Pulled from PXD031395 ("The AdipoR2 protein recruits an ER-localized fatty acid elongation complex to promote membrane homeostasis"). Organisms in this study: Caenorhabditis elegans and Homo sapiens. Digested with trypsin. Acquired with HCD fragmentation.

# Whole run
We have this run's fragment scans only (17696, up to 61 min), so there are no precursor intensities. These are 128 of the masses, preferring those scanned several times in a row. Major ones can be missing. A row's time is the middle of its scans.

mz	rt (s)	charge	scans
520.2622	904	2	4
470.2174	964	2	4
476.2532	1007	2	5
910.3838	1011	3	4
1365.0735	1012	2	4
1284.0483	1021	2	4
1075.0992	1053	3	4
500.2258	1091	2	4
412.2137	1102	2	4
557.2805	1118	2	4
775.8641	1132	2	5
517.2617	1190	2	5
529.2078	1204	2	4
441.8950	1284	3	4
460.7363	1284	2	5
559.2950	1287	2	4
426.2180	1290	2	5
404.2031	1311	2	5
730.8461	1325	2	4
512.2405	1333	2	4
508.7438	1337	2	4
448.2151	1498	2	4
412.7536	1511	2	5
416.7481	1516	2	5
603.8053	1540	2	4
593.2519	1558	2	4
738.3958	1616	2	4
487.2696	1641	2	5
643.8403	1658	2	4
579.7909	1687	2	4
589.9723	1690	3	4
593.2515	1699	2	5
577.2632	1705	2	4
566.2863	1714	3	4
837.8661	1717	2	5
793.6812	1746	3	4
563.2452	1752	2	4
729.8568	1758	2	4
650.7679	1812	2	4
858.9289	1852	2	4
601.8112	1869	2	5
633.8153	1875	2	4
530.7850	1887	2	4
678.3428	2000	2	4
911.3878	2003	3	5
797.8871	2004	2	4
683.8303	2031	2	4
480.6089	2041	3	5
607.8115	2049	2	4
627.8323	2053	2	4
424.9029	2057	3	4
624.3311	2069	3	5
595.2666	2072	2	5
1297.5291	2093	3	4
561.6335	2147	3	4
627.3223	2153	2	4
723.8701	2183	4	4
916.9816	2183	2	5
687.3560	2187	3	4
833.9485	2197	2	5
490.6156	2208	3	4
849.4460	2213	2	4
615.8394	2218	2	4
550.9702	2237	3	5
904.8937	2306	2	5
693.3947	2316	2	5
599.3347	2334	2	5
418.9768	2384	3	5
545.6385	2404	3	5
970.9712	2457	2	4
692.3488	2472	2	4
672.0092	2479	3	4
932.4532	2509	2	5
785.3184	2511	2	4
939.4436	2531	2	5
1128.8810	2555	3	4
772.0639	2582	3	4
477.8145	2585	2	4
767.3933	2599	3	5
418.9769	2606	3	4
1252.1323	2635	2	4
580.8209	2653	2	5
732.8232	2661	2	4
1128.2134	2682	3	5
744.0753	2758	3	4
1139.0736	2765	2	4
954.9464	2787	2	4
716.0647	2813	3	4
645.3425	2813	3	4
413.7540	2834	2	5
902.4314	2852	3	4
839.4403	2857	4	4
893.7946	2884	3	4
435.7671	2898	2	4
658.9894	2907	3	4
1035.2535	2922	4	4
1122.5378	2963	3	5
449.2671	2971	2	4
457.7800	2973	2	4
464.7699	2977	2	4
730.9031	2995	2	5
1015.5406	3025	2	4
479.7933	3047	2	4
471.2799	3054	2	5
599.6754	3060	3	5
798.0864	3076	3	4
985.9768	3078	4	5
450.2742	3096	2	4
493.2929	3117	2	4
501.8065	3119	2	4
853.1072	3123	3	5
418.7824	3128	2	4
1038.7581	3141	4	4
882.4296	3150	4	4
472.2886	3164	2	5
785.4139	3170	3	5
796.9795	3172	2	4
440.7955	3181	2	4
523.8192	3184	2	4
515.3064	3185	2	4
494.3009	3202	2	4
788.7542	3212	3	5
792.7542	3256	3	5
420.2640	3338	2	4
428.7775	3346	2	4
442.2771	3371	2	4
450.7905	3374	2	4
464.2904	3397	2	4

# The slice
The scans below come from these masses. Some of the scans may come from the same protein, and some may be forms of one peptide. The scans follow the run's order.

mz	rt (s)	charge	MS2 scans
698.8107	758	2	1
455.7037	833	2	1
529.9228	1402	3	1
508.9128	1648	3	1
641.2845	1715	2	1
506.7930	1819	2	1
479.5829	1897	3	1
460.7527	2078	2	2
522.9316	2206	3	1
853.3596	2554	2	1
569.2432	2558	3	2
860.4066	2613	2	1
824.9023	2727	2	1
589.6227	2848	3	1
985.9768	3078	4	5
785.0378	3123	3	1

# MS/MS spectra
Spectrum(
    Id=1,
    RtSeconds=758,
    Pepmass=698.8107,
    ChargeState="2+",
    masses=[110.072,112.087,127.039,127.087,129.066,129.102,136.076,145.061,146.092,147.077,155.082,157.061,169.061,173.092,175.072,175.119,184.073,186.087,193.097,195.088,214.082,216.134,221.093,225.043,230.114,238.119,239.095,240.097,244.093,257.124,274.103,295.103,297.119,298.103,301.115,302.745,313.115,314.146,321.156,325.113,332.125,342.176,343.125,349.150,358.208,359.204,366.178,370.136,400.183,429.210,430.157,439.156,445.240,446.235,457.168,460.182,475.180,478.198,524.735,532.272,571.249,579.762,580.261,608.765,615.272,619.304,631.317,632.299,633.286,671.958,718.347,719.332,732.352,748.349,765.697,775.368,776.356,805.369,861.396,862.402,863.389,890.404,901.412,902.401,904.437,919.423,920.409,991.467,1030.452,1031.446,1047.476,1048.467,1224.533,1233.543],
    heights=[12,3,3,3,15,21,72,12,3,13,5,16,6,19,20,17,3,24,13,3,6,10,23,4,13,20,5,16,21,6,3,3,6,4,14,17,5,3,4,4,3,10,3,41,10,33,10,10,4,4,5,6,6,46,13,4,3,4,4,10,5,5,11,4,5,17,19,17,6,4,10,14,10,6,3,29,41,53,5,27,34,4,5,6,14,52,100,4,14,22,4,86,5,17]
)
ID: YGQQ[Deamidated]GSGSGQSPSR
Match confidence: toss-up
Other possibilities: YGQQGSGSGQ[Deamidated]SPSR [toss-up]
Annotation, taking the likeliest candidate:
m/z 112.087: imm. R-NH3
m/z 136.076: imm. Y
m/z 145.061: internal GS
m/z 175.119: y1
m/z 186.087: internal GQ
m/z 193.097: a2
m/z 221.093: b2
m/z 274.103: internal Q[Deamidated]GS
m/z 321.156: a3
m/z 332.125: b3-NH3
m/z 342.176: y3-NH3
m/z 349.150: b3
m/z 359.204: y3
m/z 400.183: internal QSPS
m/z 429.210: y4-NH3
m/z 446.235: y4
m/z 460.182: b4-H2O
m/z 478.198: b4
m/z 524.735: y11++
m/z 579.762: y12-H2O++
m/z 608.765: y13-NH3++
m/z 631.317: y6
m/z 718.347: y7
m/z 775.368: y8
m/z 862.402: y9
m/z 901.412: y10-H2O
m/z 902.401: y10-NH3
m/z 919.423: y10
m/z 1030.452: y11-H2O
m/z 1031.446: y11-NH3
m/z 1048.467: y11
m/z 1233.543: y13

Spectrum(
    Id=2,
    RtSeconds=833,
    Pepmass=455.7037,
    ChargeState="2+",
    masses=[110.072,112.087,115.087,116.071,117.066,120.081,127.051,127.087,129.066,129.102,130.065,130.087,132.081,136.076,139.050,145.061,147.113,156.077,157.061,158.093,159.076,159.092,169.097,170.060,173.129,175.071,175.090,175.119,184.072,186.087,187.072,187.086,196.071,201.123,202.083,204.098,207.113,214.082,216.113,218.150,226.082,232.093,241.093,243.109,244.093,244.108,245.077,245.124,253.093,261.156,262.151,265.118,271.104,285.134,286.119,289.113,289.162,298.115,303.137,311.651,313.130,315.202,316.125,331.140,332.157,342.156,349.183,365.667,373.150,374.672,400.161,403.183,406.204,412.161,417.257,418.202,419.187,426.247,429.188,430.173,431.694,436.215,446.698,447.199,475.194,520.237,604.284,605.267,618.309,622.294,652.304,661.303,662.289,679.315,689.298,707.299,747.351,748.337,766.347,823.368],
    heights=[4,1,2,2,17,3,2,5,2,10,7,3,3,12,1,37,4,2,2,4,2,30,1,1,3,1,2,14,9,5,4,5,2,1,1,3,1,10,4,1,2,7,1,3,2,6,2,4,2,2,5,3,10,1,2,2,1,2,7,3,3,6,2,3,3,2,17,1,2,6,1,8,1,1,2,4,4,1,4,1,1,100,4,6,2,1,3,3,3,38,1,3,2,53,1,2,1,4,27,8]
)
ID: SGSGWSSSR
Match confidence: near certain
Other possibilities: none found
Annotation:
m/z 112.087: imm. R-NH3
m/z 117.066: a2
m/z 127.051: b2-H2O
m/z 145.061: b2
m/z 157.061: internal SS-H2O
m/z 158.093: y1-NH3
m/z 159.092: imm. W
m/z 175.071: internal SS
m/z 175.119: y1
m/z 184.072: internal GSG-H2O
m/z 202.083: internal GSG
m/z 204.098: a3
m/z 214.082: b3-H2O
m/z 216.113: internal GW-CO
m/z 232.093: b3
m/z 244.108: internal GW
m/z 245.124: y2-NH3
m/z 262.151: y2
m/z 271.104: b4-H2O
m/z 289.113: b4
m/z 303.137: y5-NH3++
m/z 311.651: y5++
m/z 313.130: internal SGW-H2O
m/z 331.140: internal SGW
m/z 332.157: y3-NH3
m/z 349.183: y3
m/z 374.672: y7-H2O++
m/z 403.183: y8-H2O++
m/z 418.202: y4-H2O
m/z 419.187: y4-NH3
m/z 436.215: y4
m/z 446.698: precursor-H2O++
m/z 447.199: a5
m/z 475.194: b5
m/z 604.284: y5-H2O
m/z 605.267: y5-NH3
m/z 622.294: y5
m/z 661.303: y6-H2O
m/z 662.289: y6-NH3
m/z 679.315: y6
m/z 748.337: y7-H2O
m/z 766.347: y7
m/z 823.368: y8

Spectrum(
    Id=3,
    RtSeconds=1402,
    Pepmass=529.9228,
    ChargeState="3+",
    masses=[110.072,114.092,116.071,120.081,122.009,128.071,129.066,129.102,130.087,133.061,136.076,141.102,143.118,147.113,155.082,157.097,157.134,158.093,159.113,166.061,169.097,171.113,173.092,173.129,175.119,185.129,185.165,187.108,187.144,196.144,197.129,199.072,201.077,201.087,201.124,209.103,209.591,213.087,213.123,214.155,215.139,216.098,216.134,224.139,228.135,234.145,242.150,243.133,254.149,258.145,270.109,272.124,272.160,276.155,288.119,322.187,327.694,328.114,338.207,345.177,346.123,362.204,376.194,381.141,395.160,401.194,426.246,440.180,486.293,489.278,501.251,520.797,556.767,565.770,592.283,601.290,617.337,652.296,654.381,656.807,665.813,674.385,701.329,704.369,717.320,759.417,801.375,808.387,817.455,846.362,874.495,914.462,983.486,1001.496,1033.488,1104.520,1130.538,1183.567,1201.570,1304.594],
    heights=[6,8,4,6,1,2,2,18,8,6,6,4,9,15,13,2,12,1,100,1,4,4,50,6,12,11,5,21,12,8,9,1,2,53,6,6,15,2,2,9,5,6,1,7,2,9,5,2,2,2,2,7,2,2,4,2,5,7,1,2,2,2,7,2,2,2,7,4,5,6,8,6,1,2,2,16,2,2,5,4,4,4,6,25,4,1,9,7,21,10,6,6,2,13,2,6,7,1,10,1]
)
ID: KEEAENQEEKPEK
Match confidence: near certain
Other possibilities: none found
Annotation:
m/z 129.102: y1-H2O
m/z 130.087: y1-NH3
m/z 147.113: y1
m/z 187.108: y3++
m/z 242.150: y4-H2O++
m/z 258.145: b2
m/z 276.155: y2
m/z 401.194: y10+++
m/z 501.251: y8++
m/z 556.767: y9-H2O++
m/z 565.770: y9++
m/z 592.283: y10-H2O++
m/z 601.290: y10++
m/z 656.807: b11++
m/z 665.813: y11++
m/z 983.486: y8-H2O
m/z 1001.496: y8
m/z 1130.538: y9
m/z 1183.567: y10-H2O
m/z 1201.570: y10

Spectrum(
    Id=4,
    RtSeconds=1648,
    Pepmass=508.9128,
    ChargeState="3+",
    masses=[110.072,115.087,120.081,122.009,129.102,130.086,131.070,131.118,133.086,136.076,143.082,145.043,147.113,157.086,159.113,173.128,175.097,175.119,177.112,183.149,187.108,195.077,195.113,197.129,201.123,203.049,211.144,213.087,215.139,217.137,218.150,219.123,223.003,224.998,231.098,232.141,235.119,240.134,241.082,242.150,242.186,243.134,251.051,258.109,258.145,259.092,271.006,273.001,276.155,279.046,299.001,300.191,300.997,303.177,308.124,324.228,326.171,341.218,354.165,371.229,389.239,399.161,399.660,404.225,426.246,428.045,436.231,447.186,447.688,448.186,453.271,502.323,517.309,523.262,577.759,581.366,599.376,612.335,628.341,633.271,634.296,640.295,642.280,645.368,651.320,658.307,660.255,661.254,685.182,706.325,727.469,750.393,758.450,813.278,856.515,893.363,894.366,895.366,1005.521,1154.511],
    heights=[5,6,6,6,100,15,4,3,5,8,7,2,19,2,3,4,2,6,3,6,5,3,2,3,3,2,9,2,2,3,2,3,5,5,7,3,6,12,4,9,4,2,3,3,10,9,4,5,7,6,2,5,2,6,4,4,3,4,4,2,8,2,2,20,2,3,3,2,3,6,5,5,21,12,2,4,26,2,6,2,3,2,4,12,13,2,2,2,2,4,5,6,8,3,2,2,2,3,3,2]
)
ID: LKEC[Methylthio]C[Methylthio]EKPLLEK
Match confidence: near certain
Other possibilities: none found
Annotation:
m/z 129.102: y1-H2O
m/z 130.086: y1-NH3
m/z 147.113: y1
m/z 177.112: b3-H2O++
m/z 242.186: b2
m/z 258.145: y2-H2O
m/z 276.155: y2
m/z 300.191: y5++
m/z 324.228: internal PLL
m/z 371.229: b3
m/z 389.239: y3
m/z 428.045: internal EC[Methylthio]C[Methylthio]
m/z 453.271: internal PLLE
m/z 502.323: y4
m/z 577.759: y9++
m/z 581.366: y5-H2O
m/z 599.376: y5
m/z 633.271: y10-H2O++
m/z 642.280: y10++
m/z 706.325: y11++
m/z 727.469: y6
m/z 856.515: y7
m/z 1154.511: y9

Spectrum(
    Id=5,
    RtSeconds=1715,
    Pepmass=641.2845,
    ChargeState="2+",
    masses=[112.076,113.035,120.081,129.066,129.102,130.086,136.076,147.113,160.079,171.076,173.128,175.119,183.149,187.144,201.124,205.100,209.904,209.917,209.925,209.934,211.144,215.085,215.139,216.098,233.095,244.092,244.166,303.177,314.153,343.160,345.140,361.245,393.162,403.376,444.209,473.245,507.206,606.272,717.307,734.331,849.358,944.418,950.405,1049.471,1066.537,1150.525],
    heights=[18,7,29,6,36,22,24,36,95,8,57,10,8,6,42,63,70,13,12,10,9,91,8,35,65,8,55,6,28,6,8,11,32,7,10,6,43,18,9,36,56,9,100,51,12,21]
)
ID: MTVTDQVNC[Methylthio]PK
Match confidence: near certain
Other possibilities: none found
Annotation:
m/z 129.102: y1-H2O
m/z 130.086: y1-NH3
m/z 147.113: y1
m/z 173.128: internal TV-CO
m/z 201.124: internal TV
m/z 205.100: a2
m/z 215.085: b2-H2O
m/z 216.098: internal DQ-CO
m/z 233.095: b2
m/z 244.092: internal DQ
m/z 244.166: y2
m/z 314.153: b3-H2O
m/z 343.160: internal DQV
m/z 345.140: internal TDQ
m/z 393.162: y3
m/z 444.209: internal VTDQ
m/z 507.206: y4
m/z 606.272: y5
m/z 717.307: y6-NH3
m/z 734.331: y6
m/z 849.358: y7
m/z 950.405: y8
m/z 1049.471: y9
m/z 1150.525: y10

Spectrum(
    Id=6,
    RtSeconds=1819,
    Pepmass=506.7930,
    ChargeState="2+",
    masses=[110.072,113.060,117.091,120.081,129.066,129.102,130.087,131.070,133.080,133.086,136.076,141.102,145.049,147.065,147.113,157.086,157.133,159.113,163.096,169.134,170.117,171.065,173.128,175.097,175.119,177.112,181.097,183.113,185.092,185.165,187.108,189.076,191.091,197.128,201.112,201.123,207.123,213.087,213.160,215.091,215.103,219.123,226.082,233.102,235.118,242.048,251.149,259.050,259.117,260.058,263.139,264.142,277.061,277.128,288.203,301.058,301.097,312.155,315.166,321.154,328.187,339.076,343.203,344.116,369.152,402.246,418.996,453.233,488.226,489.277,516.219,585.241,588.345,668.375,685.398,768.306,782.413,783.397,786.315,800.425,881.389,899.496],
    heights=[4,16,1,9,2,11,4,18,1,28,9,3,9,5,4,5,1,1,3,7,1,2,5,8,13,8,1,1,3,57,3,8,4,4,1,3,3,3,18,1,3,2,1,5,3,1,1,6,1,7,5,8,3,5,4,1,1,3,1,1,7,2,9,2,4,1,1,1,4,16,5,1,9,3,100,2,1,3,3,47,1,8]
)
ID: IVDPVSNLR
Match confidence: near certain
Other possibilities: none found
Annotation:
m/z 159.113: internal VS-CO
m/z 169.134: internal PV-CO
m/z 175.119: y1
m/z 185.092: internal DP-CO
m/z 185.165: a2
m/z 187.108: internal VS
m/z 197.128: internal PV
m/z 213.087: internal DP
m/z 213.160: b2
m/z 215.103: internal VD
m/z 288.203: y2
m/z 312.155: internal VDP
m/z 315.166: internal SNL
m/z 328.187: b3
m/z 343.203: y6++
m/z 402.246: y3
m/z 489.277: y4
m/z 588.345: y5
m/z 668.375: y6-NH3
m/z 685.398: y6
m/z 782.413: y7-H2O
m/z 783.397: y7-NH3
m/z 800.425: y7
m/z 899.496: y8

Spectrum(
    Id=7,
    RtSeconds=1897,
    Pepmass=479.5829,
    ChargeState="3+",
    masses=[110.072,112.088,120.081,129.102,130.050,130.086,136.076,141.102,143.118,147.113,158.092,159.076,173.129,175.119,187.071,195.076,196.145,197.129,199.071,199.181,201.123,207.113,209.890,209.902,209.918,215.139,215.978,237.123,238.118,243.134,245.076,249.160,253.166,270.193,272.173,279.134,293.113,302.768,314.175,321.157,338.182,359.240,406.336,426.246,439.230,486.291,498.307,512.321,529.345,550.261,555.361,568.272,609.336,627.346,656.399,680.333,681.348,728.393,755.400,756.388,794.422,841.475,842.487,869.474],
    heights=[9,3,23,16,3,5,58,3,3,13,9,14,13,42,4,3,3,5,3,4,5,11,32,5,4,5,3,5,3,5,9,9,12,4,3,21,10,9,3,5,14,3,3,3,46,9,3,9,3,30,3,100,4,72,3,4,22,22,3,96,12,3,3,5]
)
ID: T[Formyl]RLEVEIETYR
Match confidence: toss-up
Other possibilities: [Formyl]-TRLEVEIETYR [long shot]
Annotation, taking the likeliest candidate:
m/z 112.088: imm. R-NH3
m/z 136.076: imm. Y
m/z 158.092: y1-NH3
m/z 175.119: y1
m/z 215.139: internal LE-CO
m/z 243.134: internal LE
m/z 270.193: internal RL
m/z 314.175: b5++
m/z 321.157: y2-NH3
m/z 338.182: y2
m/z 439.230: y3
m/z 498.307: internal RLEV
m/z 550.261: y4-H2O
m/z 568.272: y4
m/z 609.336: b5-H2O
m/z 627.346: b5
m/z 728.393: a6
m/z 756.388: b6
m/z 841.475: a7
m/z 869.474: b7

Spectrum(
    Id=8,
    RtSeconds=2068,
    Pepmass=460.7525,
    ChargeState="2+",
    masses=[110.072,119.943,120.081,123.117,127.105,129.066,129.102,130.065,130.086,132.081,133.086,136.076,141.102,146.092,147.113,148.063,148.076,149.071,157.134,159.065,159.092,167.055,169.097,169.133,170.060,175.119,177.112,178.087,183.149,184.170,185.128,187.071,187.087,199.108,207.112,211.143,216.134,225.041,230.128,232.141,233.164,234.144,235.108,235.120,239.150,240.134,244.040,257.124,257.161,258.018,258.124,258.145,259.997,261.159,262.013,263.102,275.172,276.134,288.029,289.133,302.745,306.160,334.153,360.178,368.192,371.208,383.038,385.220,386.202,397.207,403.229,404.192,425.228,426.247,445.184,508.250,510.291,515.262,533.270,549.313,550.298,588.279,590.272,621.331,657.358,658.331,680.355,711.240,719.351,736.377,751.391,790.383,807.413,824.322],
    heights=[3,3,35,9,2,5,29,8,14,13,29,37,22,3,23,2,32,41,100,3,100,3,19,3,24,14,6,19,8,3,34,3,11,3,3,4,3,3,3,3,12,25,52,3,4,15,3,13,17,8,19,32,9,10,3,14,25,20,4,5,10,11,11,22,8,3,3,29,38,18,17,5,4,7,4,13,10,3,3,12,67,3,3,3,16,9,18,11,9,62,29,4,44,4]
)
ID: LAWFQQK
Match confidence: near certain
Other possibilities: none found
Annotation:
m/z 120.081: imm. F
m/z 129.102: y1-H2O
m/z 130.086: y1-NH3
m/z 147.113: y1
m/z 157.134: a2
m/z 159.092: imm. W
m/z 185.128: b2
m/z 230.128: internal AW-CO
m/z 257.124: internal QQ
m/z 257.161: y2-H2O
m/z 258.124: internal AW
m/z 258.145: y2-NH3
m/z 275.172: y2
m/z 276.134: internal FQ
m/z 306.160: internal WF-CO
m/z 334.153: internal WF
m/z 360.178: y5-NH3++
m/z 371.208: b3
m/z 385.220: y3-H2O
m/z 386.202: y3-NH3
m/z 403.229: y3
m/z 404.192: internal FQQ
m/z 533.270: y4-NH3
m/z 550.298: y4
m/z 590.272: internal WFQQ
m/z 719.351: y5-NH3
m/z 736.377: y5
m/z 790.383: y6-NH3
m/z 807.413: y6

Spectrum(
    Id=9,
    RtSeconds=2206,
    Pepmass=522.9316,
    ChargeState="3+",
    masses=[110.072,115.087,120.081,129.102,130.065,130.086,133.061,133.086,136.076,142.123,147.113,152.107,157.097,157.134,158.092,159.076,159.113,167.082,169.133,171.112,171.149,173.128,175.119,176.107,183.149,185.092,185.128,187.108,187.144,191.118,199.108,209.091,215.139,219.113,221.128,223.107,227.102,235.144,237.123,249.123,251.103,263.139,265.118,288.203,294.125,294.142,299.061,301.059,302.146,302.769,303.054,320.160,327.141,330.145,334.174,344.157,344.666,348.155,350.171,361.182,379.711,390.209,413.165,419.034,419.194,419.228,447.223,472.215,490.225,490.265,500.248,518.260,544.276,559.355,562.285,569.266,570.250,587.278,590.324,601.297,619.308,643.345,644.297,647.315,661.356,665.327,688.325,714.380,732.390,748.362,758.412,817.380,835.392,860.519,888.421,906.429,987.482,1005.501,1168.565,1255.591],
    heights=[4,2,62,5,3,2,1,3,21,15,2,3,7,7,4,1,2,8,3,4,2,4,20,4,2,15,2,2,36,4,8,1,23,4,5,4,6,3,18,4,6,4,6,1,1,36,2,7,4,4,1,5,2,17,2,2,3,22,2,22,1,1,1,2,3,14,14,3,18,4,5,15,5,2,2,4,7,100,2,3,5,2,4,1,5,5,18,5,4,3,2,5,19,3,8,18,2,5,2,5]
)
ID: ITPSYVAFTPEGER
Match confidence: near certain
Other possibilities: none found
Annotation:
m/z 120.081: imm. F
m/z 136.076: imm. Y
m/z 157.097: internal PS-CO
m/z 158.092: y1-NH3
m/z 167.082: internal PS-H2O
m/z 171.112: internal VA
m/z 175.119: y1
m/z 185.092: internal PS
m/z 187.144: a2
m/z 191.118: internal AF-CO
m/z 199.108: internal TP
m/z 209.091: internal PE-H2O
m/z 215.139: b2
m/z 219.113: internal AF
m/z 221.128: internal FT-CO
m/z 223.107: internal SY-CO
m/z 227.102: internal PE
m/z 235.144: internal YV-CO
m/z 249.123: internal FT
m/z 251.103: internal SY
m/z 263.139: internal YV
m/z 294.142: y5++
m/z 320.160: internal AFT
m/z 330.145: internal PSY-H2O
m/z 334.174: internal YVA
m/z 344.157: y3-NH3
m/z 344.666: y6++
m/z 348.155: internal PSY
m/z 350.171: internal SYV
m/z 361.182: y3
m/z 413.165: internal PEGE
m/z 419.228: internal VAFT
m/z 447.223: internal PSYV
m/z 472.215: y4-H2O
m/z 490.225: y4
m/z 518.260: internal PSYVA
m/z 544.276: b5-H2O
m/z 562.285: b5
m/z 569.266: y5-H2O
m/z 570.250: y5-NH3
m/z 587.278: y5
m/z 643.345: b6-H2O
m/z 661.356: b6
m/z 665.327: internal PSYVAF
m/z 688.325: y6
m/z 714.380: b7-H2O
m/z 732.390: b7
m/z 817.380: y7-H2O
m/z 835.392: y7
m/z 888.421: y8-H2O
m/z 906.429: y8
m/z 987.482: y9-H2O
m/z 1005.501: y9
m/z 1168.565: y10
m/z 1255.591: y11

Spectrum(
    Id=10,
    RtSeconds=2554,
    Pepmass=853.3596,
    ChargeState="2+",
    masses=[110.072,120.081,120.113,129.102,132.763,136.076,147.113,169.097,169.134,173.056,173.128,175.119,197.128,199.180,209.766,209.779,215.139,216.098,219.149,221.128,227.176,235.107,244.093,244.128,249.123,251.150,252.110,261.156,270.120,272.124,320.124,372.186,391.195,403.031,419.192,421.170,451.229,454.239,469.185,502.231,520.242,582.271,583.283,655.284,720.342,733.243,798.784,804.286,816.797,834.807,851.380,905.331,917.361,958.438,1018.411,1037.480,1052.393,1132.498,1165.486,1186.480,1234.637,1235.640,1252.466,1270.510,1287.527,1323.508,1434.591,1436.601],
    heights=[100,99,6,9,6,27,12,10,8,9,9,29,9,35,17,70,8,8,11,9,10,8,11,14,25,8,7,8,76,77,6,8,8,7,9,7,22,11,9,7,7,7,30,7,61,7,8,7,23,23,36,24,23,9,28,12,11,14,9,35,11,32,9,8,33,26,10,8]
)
ID: GDVFTC[Methylthio]SVMHEALHN
Match confidence: near certain
Other possibilities: none found
Annotation:
m/z 110.072: imm. H
m/z 120.081: imm. F
m/z 173.056: b2
m/z 221.128: internal FT-CO
m/z 244.128: a3
m/z 249.123: internal FT
m/z 251.150: internal LH
m/z 252.110: y2-H2O
m/z 270.120: y2
m/z 272.124: b3
m/z 391.195: a4
m/z 419.192: b4
m/z 451.229: internal HEAL
m/z 454.239: y4
m/z 469.185: internal MHEA
m/z 502.231: b5-H2O
m/z 520.242: b5
m/z 583.283: y5
m/z 720.342: y6
m/z 851.380: y7
m/z 1037.480: y9
m/z 1186.480: y10
m/z 1270.510: y11-NH3
m/z 1287.527: y11
m/z 1323.508: b12
m/z 1434.591: y12
m/z 1436.601: b13

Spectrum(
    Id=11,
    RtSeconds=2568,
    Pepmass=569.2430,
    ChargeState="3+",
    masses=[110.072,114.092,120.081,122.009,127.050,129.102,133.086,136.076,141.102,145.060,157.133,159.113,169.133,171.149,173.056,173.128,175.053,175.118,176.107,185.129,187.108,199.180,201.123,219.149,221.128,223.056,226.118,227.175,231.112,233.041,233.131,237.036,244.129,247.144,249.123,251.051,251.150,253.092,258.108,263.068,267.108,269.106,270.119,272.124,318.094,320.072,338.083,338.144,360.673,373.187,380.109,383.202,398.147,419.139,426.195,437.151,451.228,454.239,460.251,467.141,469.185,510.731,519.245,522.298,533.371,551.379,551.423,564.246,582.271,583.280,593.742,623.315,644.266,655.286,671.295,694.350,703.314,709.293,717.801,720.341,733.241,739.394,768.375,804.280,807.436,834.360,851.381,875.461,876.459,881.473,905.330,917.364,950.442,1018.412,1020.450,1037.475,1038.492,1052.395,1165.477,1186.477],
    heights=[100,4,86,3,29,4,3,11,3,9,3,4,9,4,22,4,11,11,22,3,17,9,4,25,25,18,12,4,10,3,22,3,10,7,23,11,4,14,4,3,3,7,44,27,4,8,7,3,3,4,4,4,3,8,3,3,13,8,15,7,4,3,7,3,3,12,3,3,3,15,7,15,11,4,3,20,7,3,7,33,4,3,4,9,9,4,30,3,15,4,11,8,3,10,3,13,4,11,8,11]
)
The same neutral mass as scan 10, in a different charge state and at about the same time. The peaks in common include that scan's b3, y2, y4, y5, y6, y7, y9 and y10.
ID: GDVFTC[Methylthio]SVMHEALHN
Match confidence: near certain
Other possibilities: none found
Annotation:
m/z 110.072: imm. H
m/z 120.081: imm. F
m/z 127.050: y2-NH3++
m/z 145.060: a2
m/z 157.133: internal AL-CO
m/z 159.113: internal SV-CO
m/z 173.056: b2
m/z 185.129: internal AL
m/z 187.108: internal SV
m/z 219.149: internal VF-CO
m/z 221.128: internal FT-CO
m/z 223.056: internal TC[Methylthio]-CO
m/z 231.112: internal FT-H2O
m/z 233.041: internal TC[Methylthio]-H2O
m/z 237.036: internal C[Methylthio]S
m/z 244.129: a3
m/z 247.144: internal VF
m/z 249.123: internal FT
m/z 251.051: internal TC[Methylthio]
m/z 251.150: internal LH
m/z 253.092: y2-NH3
m/z 267.108: internal HE
m/z 269.106: internal MH
m/z 270.119: y2
m/z 272.124: b3
m/z 320.072: internal TC[Methylthio]S-H2O
m/z 338.083: internal TC[Methylthio]S
m/z 338.144: internal HEA
m/z 360.673: y6++
m/z 383.202: y3
m/z 398.147: internal MHE
m/z 426.195: y7++
m/z 437.151: internal TC[Methylthio]SV
m/z 451.228: internal HEAL
m/z 454.239: y4
m/z 467.141: internal C[Methylthio]SVM
m/z 469.185: internal MHEA
m/z 510.731: y9-NH3++
m/z 519.245: y9++
m/z 583.280: y5
m/z 593.742: y10++
m/z 644.266: y11++
m/z 703.314: y6-NH3
m/z 709.293: y12-NH3++
m/z 717.801: y12++
m/z 720.341: y6
m/z 834.360: y7-NH3
m/z 851.381: y7
m/z 950.442: y8
m/z 1020.450: y9-NH3
m/z 1037.475: y9
m/z 1186.477: y10

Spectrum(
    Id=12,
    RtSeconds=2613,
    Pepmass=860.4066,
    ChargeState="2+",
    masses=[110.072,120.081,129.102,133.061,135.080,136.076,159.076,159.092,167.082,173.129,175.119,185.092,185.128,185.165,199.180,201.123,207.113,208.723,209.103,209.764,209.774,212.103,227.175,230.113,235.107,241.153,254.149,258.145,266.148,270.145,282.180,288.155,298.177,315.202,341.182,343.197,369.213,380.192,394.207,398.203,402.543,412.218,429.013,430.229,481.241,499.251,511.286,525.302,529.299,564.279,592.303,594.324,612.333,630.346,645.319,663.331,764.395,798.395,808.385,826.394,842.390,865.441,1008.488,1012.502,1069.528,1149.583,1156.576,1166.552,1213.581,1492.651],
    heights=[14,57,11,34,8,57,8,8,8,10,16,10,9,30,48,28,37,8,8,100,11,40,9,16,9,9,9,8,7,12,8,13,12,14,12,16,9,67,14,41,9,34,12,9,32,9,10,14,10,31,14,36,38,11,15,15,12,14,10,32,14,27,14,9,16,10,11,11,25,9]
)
ID: SFGGGTGSGFTSLLM[Oxidation]ER
Match confidence: very likely
Other possibilities: none found
Annotation:
m/z 120.081: imm. F
m/z 175.119: y1
m/z 207.113: a2
m/z 235.107: b2
m/z 564.279: y4
m/z 764.395: y6
m/z 865.441: y7
m/z 1012.502: y8
m/z 1069.528: y9
m/z 1149.583: y11-CH4SO
m/z 1156.576: y10
m/z 1213.581: y11

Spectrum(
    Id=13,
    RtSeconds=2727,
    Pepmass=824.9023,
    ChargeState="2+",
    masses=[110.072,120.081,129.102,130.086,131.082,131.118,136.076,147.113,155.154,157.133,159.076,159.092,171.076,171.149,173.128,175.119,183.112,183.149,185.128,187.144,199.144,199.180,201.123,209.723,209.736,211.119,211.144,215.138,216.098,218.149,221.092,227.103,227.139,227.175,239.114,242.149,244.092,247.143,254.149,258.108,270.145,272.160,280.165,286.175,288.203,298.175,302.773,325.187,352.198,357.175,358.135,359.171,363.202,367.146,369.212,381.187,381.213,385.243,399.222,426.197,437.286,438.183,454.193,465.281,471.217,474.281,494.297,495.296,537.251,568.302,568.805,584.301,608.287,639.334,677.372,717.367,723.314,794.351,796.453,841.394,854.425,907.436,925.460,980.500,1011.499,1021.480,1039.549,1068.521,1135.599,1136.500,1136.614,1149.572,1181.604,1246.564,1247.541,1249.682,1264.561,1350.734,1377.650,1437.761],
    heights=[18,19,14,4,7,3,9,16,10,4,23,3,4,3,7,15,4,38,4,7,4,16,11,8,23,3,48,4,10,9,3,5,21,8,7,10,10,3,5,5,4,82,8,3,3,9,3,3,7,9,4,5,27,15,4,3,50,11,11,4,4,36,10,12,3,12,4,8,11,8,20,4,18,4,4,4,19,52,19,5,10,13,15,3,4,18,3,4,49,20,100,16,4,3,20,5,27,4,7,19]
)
ID: SALLQDNIADAVAC[Methylthio]AK
Match confidence: near certain
Other possibilities: none found
Annotation:
m/z 129.102: y1-H2O
m/z 130.086: y1-NH3
m/z 131.082: a2
m/z 147.113: y1
m/z 159.076: b2
m/z 201.123: y2-NH3
m/z 218.149: y2
m/z 242.149: internal AVA
m/z 254.149: b3-H2O
m/z 258.108: internal ADA
m/z 272.160: b3
m/z 357.175: internal LQD
m/z 358.135: internal QDN
m/z 367.146: y3
m/z 385.243: b4
m/z 438.183: y4
m/z 471.217: internal LQDN
m/z 495.296: b5-H2O
m/z 537.251: y5
m/z 608.287: y6
m/z 723.314: y7
m/z 794.351: y8
m/z 907.436: y9
m/z 1021.480: y10
m/z 1136.500: y11
m/z 1246.564: y12-H2O
m/z 1247.541: y12-NH3
m/z 1264.561: y12
m/z 1377.650: y13

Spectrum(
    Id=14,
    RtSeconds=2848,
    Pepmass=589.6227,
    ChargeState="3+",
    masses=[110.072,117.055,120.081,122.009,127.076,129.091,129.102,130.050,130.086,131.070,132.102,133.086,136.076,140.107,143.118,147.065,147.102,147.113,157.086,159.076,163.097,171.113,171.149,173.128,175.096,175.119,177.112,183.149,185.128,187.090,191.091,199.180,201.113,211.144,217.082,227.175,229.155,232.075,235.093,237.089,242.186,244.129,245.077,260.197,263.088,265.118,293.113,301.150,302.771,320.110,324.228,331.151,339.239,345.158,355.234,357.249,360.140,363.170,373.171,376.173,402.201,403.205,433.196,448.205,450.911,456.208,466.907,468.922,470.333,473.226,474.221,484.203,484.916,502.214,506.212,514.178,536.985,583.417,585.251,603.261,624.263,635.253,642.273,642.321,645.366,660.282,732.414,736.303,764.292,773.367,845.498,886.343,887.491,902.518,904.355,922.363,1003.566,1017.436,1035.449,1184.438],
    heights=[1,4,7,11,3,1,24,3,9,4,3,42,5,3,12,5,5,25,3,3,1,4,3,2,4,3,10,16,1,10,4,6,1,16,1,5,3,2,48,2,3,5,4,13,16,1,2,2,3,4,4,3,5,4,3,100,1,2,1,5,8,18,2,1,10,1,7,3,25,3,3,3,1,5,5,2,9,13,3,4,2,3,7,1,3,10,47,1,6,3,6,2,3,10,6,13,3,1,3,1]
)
ID: C[Methylthio]IKDEETGLC[Methylthio]LLPLK
Match confidence: near certain
Other possibilities: none found
Annotation:
m/z 122.009: a1
m/z 129.102: y1-H2O
m/z 130.086: y1-NH3
m/z 143.118: internal GL-CO
m/z 147.113: y1
m/z 159.076: internal TG
m/z 171.113: internal GL
m/z 183.149: internal LP-CO
m/z 187.090: b3-H2O++
m/z 199.180: internal LL-CO
m/z 211.144: internal LP
m/z 227.175: internal LL
m/z 235.093: a2
m/z 242.186: y2-H2O
m/z 244.129: internal KD
m/z 245.077: b2-H2O
m/z 260.197: y2
m/z 263.088: b2
m/z 320.110: internal GLC[Methylthio]
m/z 324.228: internal LLP
m/z 339.239: y3-H2O
m/z 357.249: y3
m/z 360.140: internal EET
m/z 373.171: b3-H2O
m/z 376.173: internal LC[Methylthio]L
m/z 433.196: internal GLC[Methylthio]L
m/z 470.333: y4
m/z 473.226: internal C[Methylthio]LLP
m/z 502.214: internal KDEE
m/z 506.212: b4
m/z 583.417: y5
m/z 635.253: b5
m/z 732.414: y6
m/z 736.303: a6
m/z 764.292: b6
m/z 845.498: y7
m/z 902.518: y8
m/z 904.355: b8-H2O
m/z 922.363: b8
m/z 1003.566: y9
m/z 1017.436: b9-H2O
m/z 1035.449: b9
m/z 1184.438: b10

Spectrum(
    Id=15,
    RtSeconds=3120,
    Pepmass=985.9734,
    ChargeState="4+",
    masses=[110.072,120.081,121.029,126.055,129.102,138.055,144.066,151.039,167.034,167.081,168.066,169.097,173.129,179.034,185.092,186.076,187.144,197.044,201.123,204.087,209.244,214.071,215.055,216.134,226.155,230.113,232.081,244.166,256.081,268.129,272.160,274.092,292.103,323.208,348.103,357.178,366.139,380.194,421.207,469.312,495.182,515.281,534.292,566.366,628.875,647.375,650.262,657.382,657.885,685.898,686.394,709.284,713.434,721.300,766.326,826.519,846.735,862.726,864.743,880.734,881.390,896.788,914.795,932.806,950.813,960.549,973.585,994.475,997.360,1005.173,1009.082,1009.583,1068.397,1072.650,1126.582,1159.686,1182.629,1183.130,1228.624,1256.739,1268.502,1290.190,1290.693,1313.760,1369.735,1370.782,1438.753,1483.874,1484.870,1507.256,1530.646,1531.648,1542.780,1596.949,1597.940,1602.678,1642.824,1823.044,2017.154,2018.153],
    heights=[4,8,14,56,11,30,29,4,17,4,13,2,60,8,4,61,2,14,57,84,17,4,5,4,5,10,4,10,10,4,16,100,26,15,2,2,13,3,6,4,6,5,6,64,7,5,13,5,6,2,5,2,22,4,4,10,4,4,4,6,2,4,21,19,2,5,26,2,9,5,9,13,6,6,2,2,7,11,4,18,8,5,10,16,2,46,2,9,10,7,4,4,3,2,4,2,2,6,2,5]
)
ID: TVAPSTC[Methylthio]SKPTC[Methylthio]PPPELLGGPSVFIFPPKPK with O-linked sugar of composition HexNAc1Hex1NeuAc1 (+656.228 Da) (unlocalised)
Match confidence: very likely
Other possibilities: none found
Annotation:
m/z 120.081: imm. F
m/z 129.102: y1-H2O
m/z 138.055: ox HexNAc fragment
m/z 144.066: ox HexNAc fragment
m/z 167.081: internal PS-H2O
m/z 168.066: ox HexNAc-2H2O
m/z 169.097: internal AP
m/z 173.129: a2
m/z 185.092: internal PS
m/z 186.076: ox HexNAc-H2O
m/z 201.123: b2
m/z 204.087: ox HexNAc
m/z 216.134: internal SK
m/z 226.155: y2-H2O
m/z 244.166: y2
m/z 272.160: b3
m/z 274.092: ox NeuAc-H2O
m/z 292.103: ox NeuAc
m/z 323.208: internal PPK
m/z 348.103: internal PTC[Methylthio]
m/z 357.178: internal APST
m/z 366.139: ox HexHexNAc
m/z 421.207: internal PPPE
m/z 469.312: y4
m/z 534.292: internal PPPEL
m/z 566.366: y5
m/z 628.875: y11++
m/z 647.375: internal PPPELL
m/z 650.262: internal PSTC[Methylthio]SK
m/z 657.382: y12++
m/z 657.885: y12++ M+1
m/z 685.898: y13++
m/z 713.434: y6
m/z 826.519: y7
m/z 960.549: y18++
m/z 973.585: y8
m/z 1005.173: y28+++
m/z 1009.082: y19++
m/z 1009.583: y19++ M+1
m/z 1072.650: y9
m/z 1159.686: y10
m/z 1182.629: y22++
m/z 1183.130: y22++ M+1
m/z 1256.739: y11
m/z 1268.502: b12
m/z 1290.190: y24++
m/z 1290.693: y24++ M+1
m/z 1313.760: y12
m/z 1370.782: y13
m/z 1483.874: y14
m/z 1484.870: y14 M+1
m/z 1507.256: y28++
m/z 1542.780: y29++
m/z 1596.949: y15
m/z 1597.940: y15 M+1
m/z 1642.824: Y0++
m/z 1823.044: y17
m/z 2017.154: y19
m/z 2018.153: y19 M+1

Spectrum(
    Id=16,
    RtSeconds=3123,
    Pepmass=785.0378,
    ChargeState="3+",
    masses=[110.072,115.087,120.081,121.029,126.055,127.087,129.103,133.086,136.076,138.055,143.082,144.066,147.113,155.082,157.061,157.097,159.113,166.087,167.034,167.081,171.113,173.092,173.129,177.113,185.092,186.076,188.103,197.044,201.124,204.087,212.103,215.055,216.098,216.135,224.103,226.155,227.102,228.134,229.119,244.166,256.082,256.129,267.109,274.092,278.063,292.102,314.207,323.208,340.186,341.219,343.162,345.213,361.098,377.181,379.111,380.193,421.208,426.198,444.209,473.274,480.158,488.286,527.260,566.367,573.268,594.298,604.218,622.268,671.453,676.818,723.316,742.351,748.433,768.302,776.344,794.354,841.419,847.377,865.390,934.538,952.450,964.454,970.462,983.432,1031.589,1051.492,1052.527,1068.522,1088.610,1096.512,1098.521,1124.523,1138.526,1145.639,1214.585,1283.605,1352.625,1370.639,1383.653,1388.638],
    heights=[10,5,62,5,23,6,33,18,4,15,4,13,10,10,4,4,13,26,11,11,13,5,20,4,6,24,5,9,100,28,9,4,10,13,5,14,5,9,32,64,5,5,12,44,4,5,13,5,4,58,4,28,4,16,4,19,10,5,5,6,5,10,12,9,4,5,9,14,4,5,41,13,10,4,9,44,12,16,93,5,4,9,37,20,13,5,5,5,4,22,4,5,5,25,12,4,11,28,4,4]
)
ID: DLNTFLHEPFSSVAATC[Methylthio]QTPK isolated at M+1
Match confidence: near certain
Other possibilities: none found
Annotation:
m/z 110.072: imm. H
m/z 115.087: internal AA-CO
m/z 120.081: imm. F
m/z 129.103: y1-H2O
m/z 143.082: internal AA
m/z 147.113: y1
m/z 155.082: internal AT-H2O
m/z 171.113: internal VA
m/z 173.092: internal AT
m/z 188.103: internal NT-CO
m/z 201.124: a2
m/z 216.098: internal NT
m/z 226.155: y2-H2O
m/z 227.102: internal EP
m/z 228.134: y4-H2O++
m/z 229.119: b2
m/z 244.166: y2
m/z 267.109: internal HE
m/z 278.063: internal C[Methylthio]Q
m/z 343.162: b3
m/z 345.213: y3
m/z 361.098: internal TC[Methylthio]Q-H2O
m/z 379.111: internal TC[Methylthio]Q
m/z 380.193: internal LHE
m/z 421.208: internal FSSV
m/z 426.198: b4-H2O
m/z 444.209: b4
m/z 473.274: y4
m/z 480.158: internal TC[Methylthio]QT
m/z 527.260: internal FLHE
m/z 573.268: b5-H2O
m/z 622.268: y5
m/z 723.316: y6
m/z 776.344: y7-H2O
m/z 794.354: y7
m/z 841.419: b7
m/z 847.377: y8-H2O
m/z 865.390: y8
m/z 952.450: b8-H2O
m/z 964.454: y9
m/z 970.462: b8
m/z 1051.492: y10
m/z 1138.526: y11
m/z 1214.585: b10
m/z 1283.605: b11-H2O
m/z 1370.639: b12-H2O
m/z 1388.638: b12

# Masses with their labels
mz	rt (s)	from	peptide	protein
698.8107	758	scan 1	YGQQ[Deamidated]GSGSGQSPSR (site uncertain)	HRNR, a contaminant
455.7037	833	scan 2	SGSGWSSSR	HRNR, a contaminant
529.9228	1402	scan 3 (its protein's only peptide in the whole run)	KEEAENQEEKPEK	CHD3 (rests on one peptide)
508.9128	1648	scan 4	LKEC[Methylthio]C[Methylthio]EKPLLEK	ALB
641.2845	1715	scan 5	MTVTDQVNC[Methylthio]PK	APOD
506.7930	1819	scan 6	IVDPVSNLR	DSP
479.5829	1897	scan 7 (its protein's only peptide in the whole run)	T[Formyl]RLEVEIETYR (site uncertain)	KRT24 (or a close relative), a contaminant (rests on one peptide)
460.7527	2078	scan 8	LAWFQQK	-
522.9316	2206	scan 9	ITPSYVAFTPEGER	HSPA5
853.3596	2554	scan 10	GDVFTC[Methylthio]SVMHEALHN	-
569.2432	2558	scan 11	GDVFTC[Methylthio]SVMHEALHN	-
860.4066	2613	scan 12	SFGGGTGSGFTSLLM[Oxidation]ER	TUBA1B (or a close relative)
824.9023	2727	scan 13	SALLQDNIADAVAC[Methylthio]AK	LYZ
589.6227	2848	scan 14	C[Methylthio]IKDEETGLC[Methylthio]LLPLK	DSP
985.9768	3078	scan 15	TVAPSTC[Methylthio]SKPTC[Methylthio]PPPELLGGPSVFIFPPKPK and O-linked sugar of composition HexNAc1Hex1NeuAc1 (+656.228 Da), position not fixed by the fragments	-
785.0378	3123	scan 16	DLNTFLHEPFSSVAATC[Methylthio]QTPK isolated at M+1	RNASE7

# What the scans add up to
- Scans 1 and 2: 2 peptides of Hornerin (HRNR, Q86YZ3), a common contaminant. These scans cover residues 649-662 and 1029-1037 of its 2850 residues.
- Scans 6 and 14: 2 peptides of Desmoplakin (DSP, P15924). These scans cover residues 2301-2309 and 2433-2447 of its 2871 residues.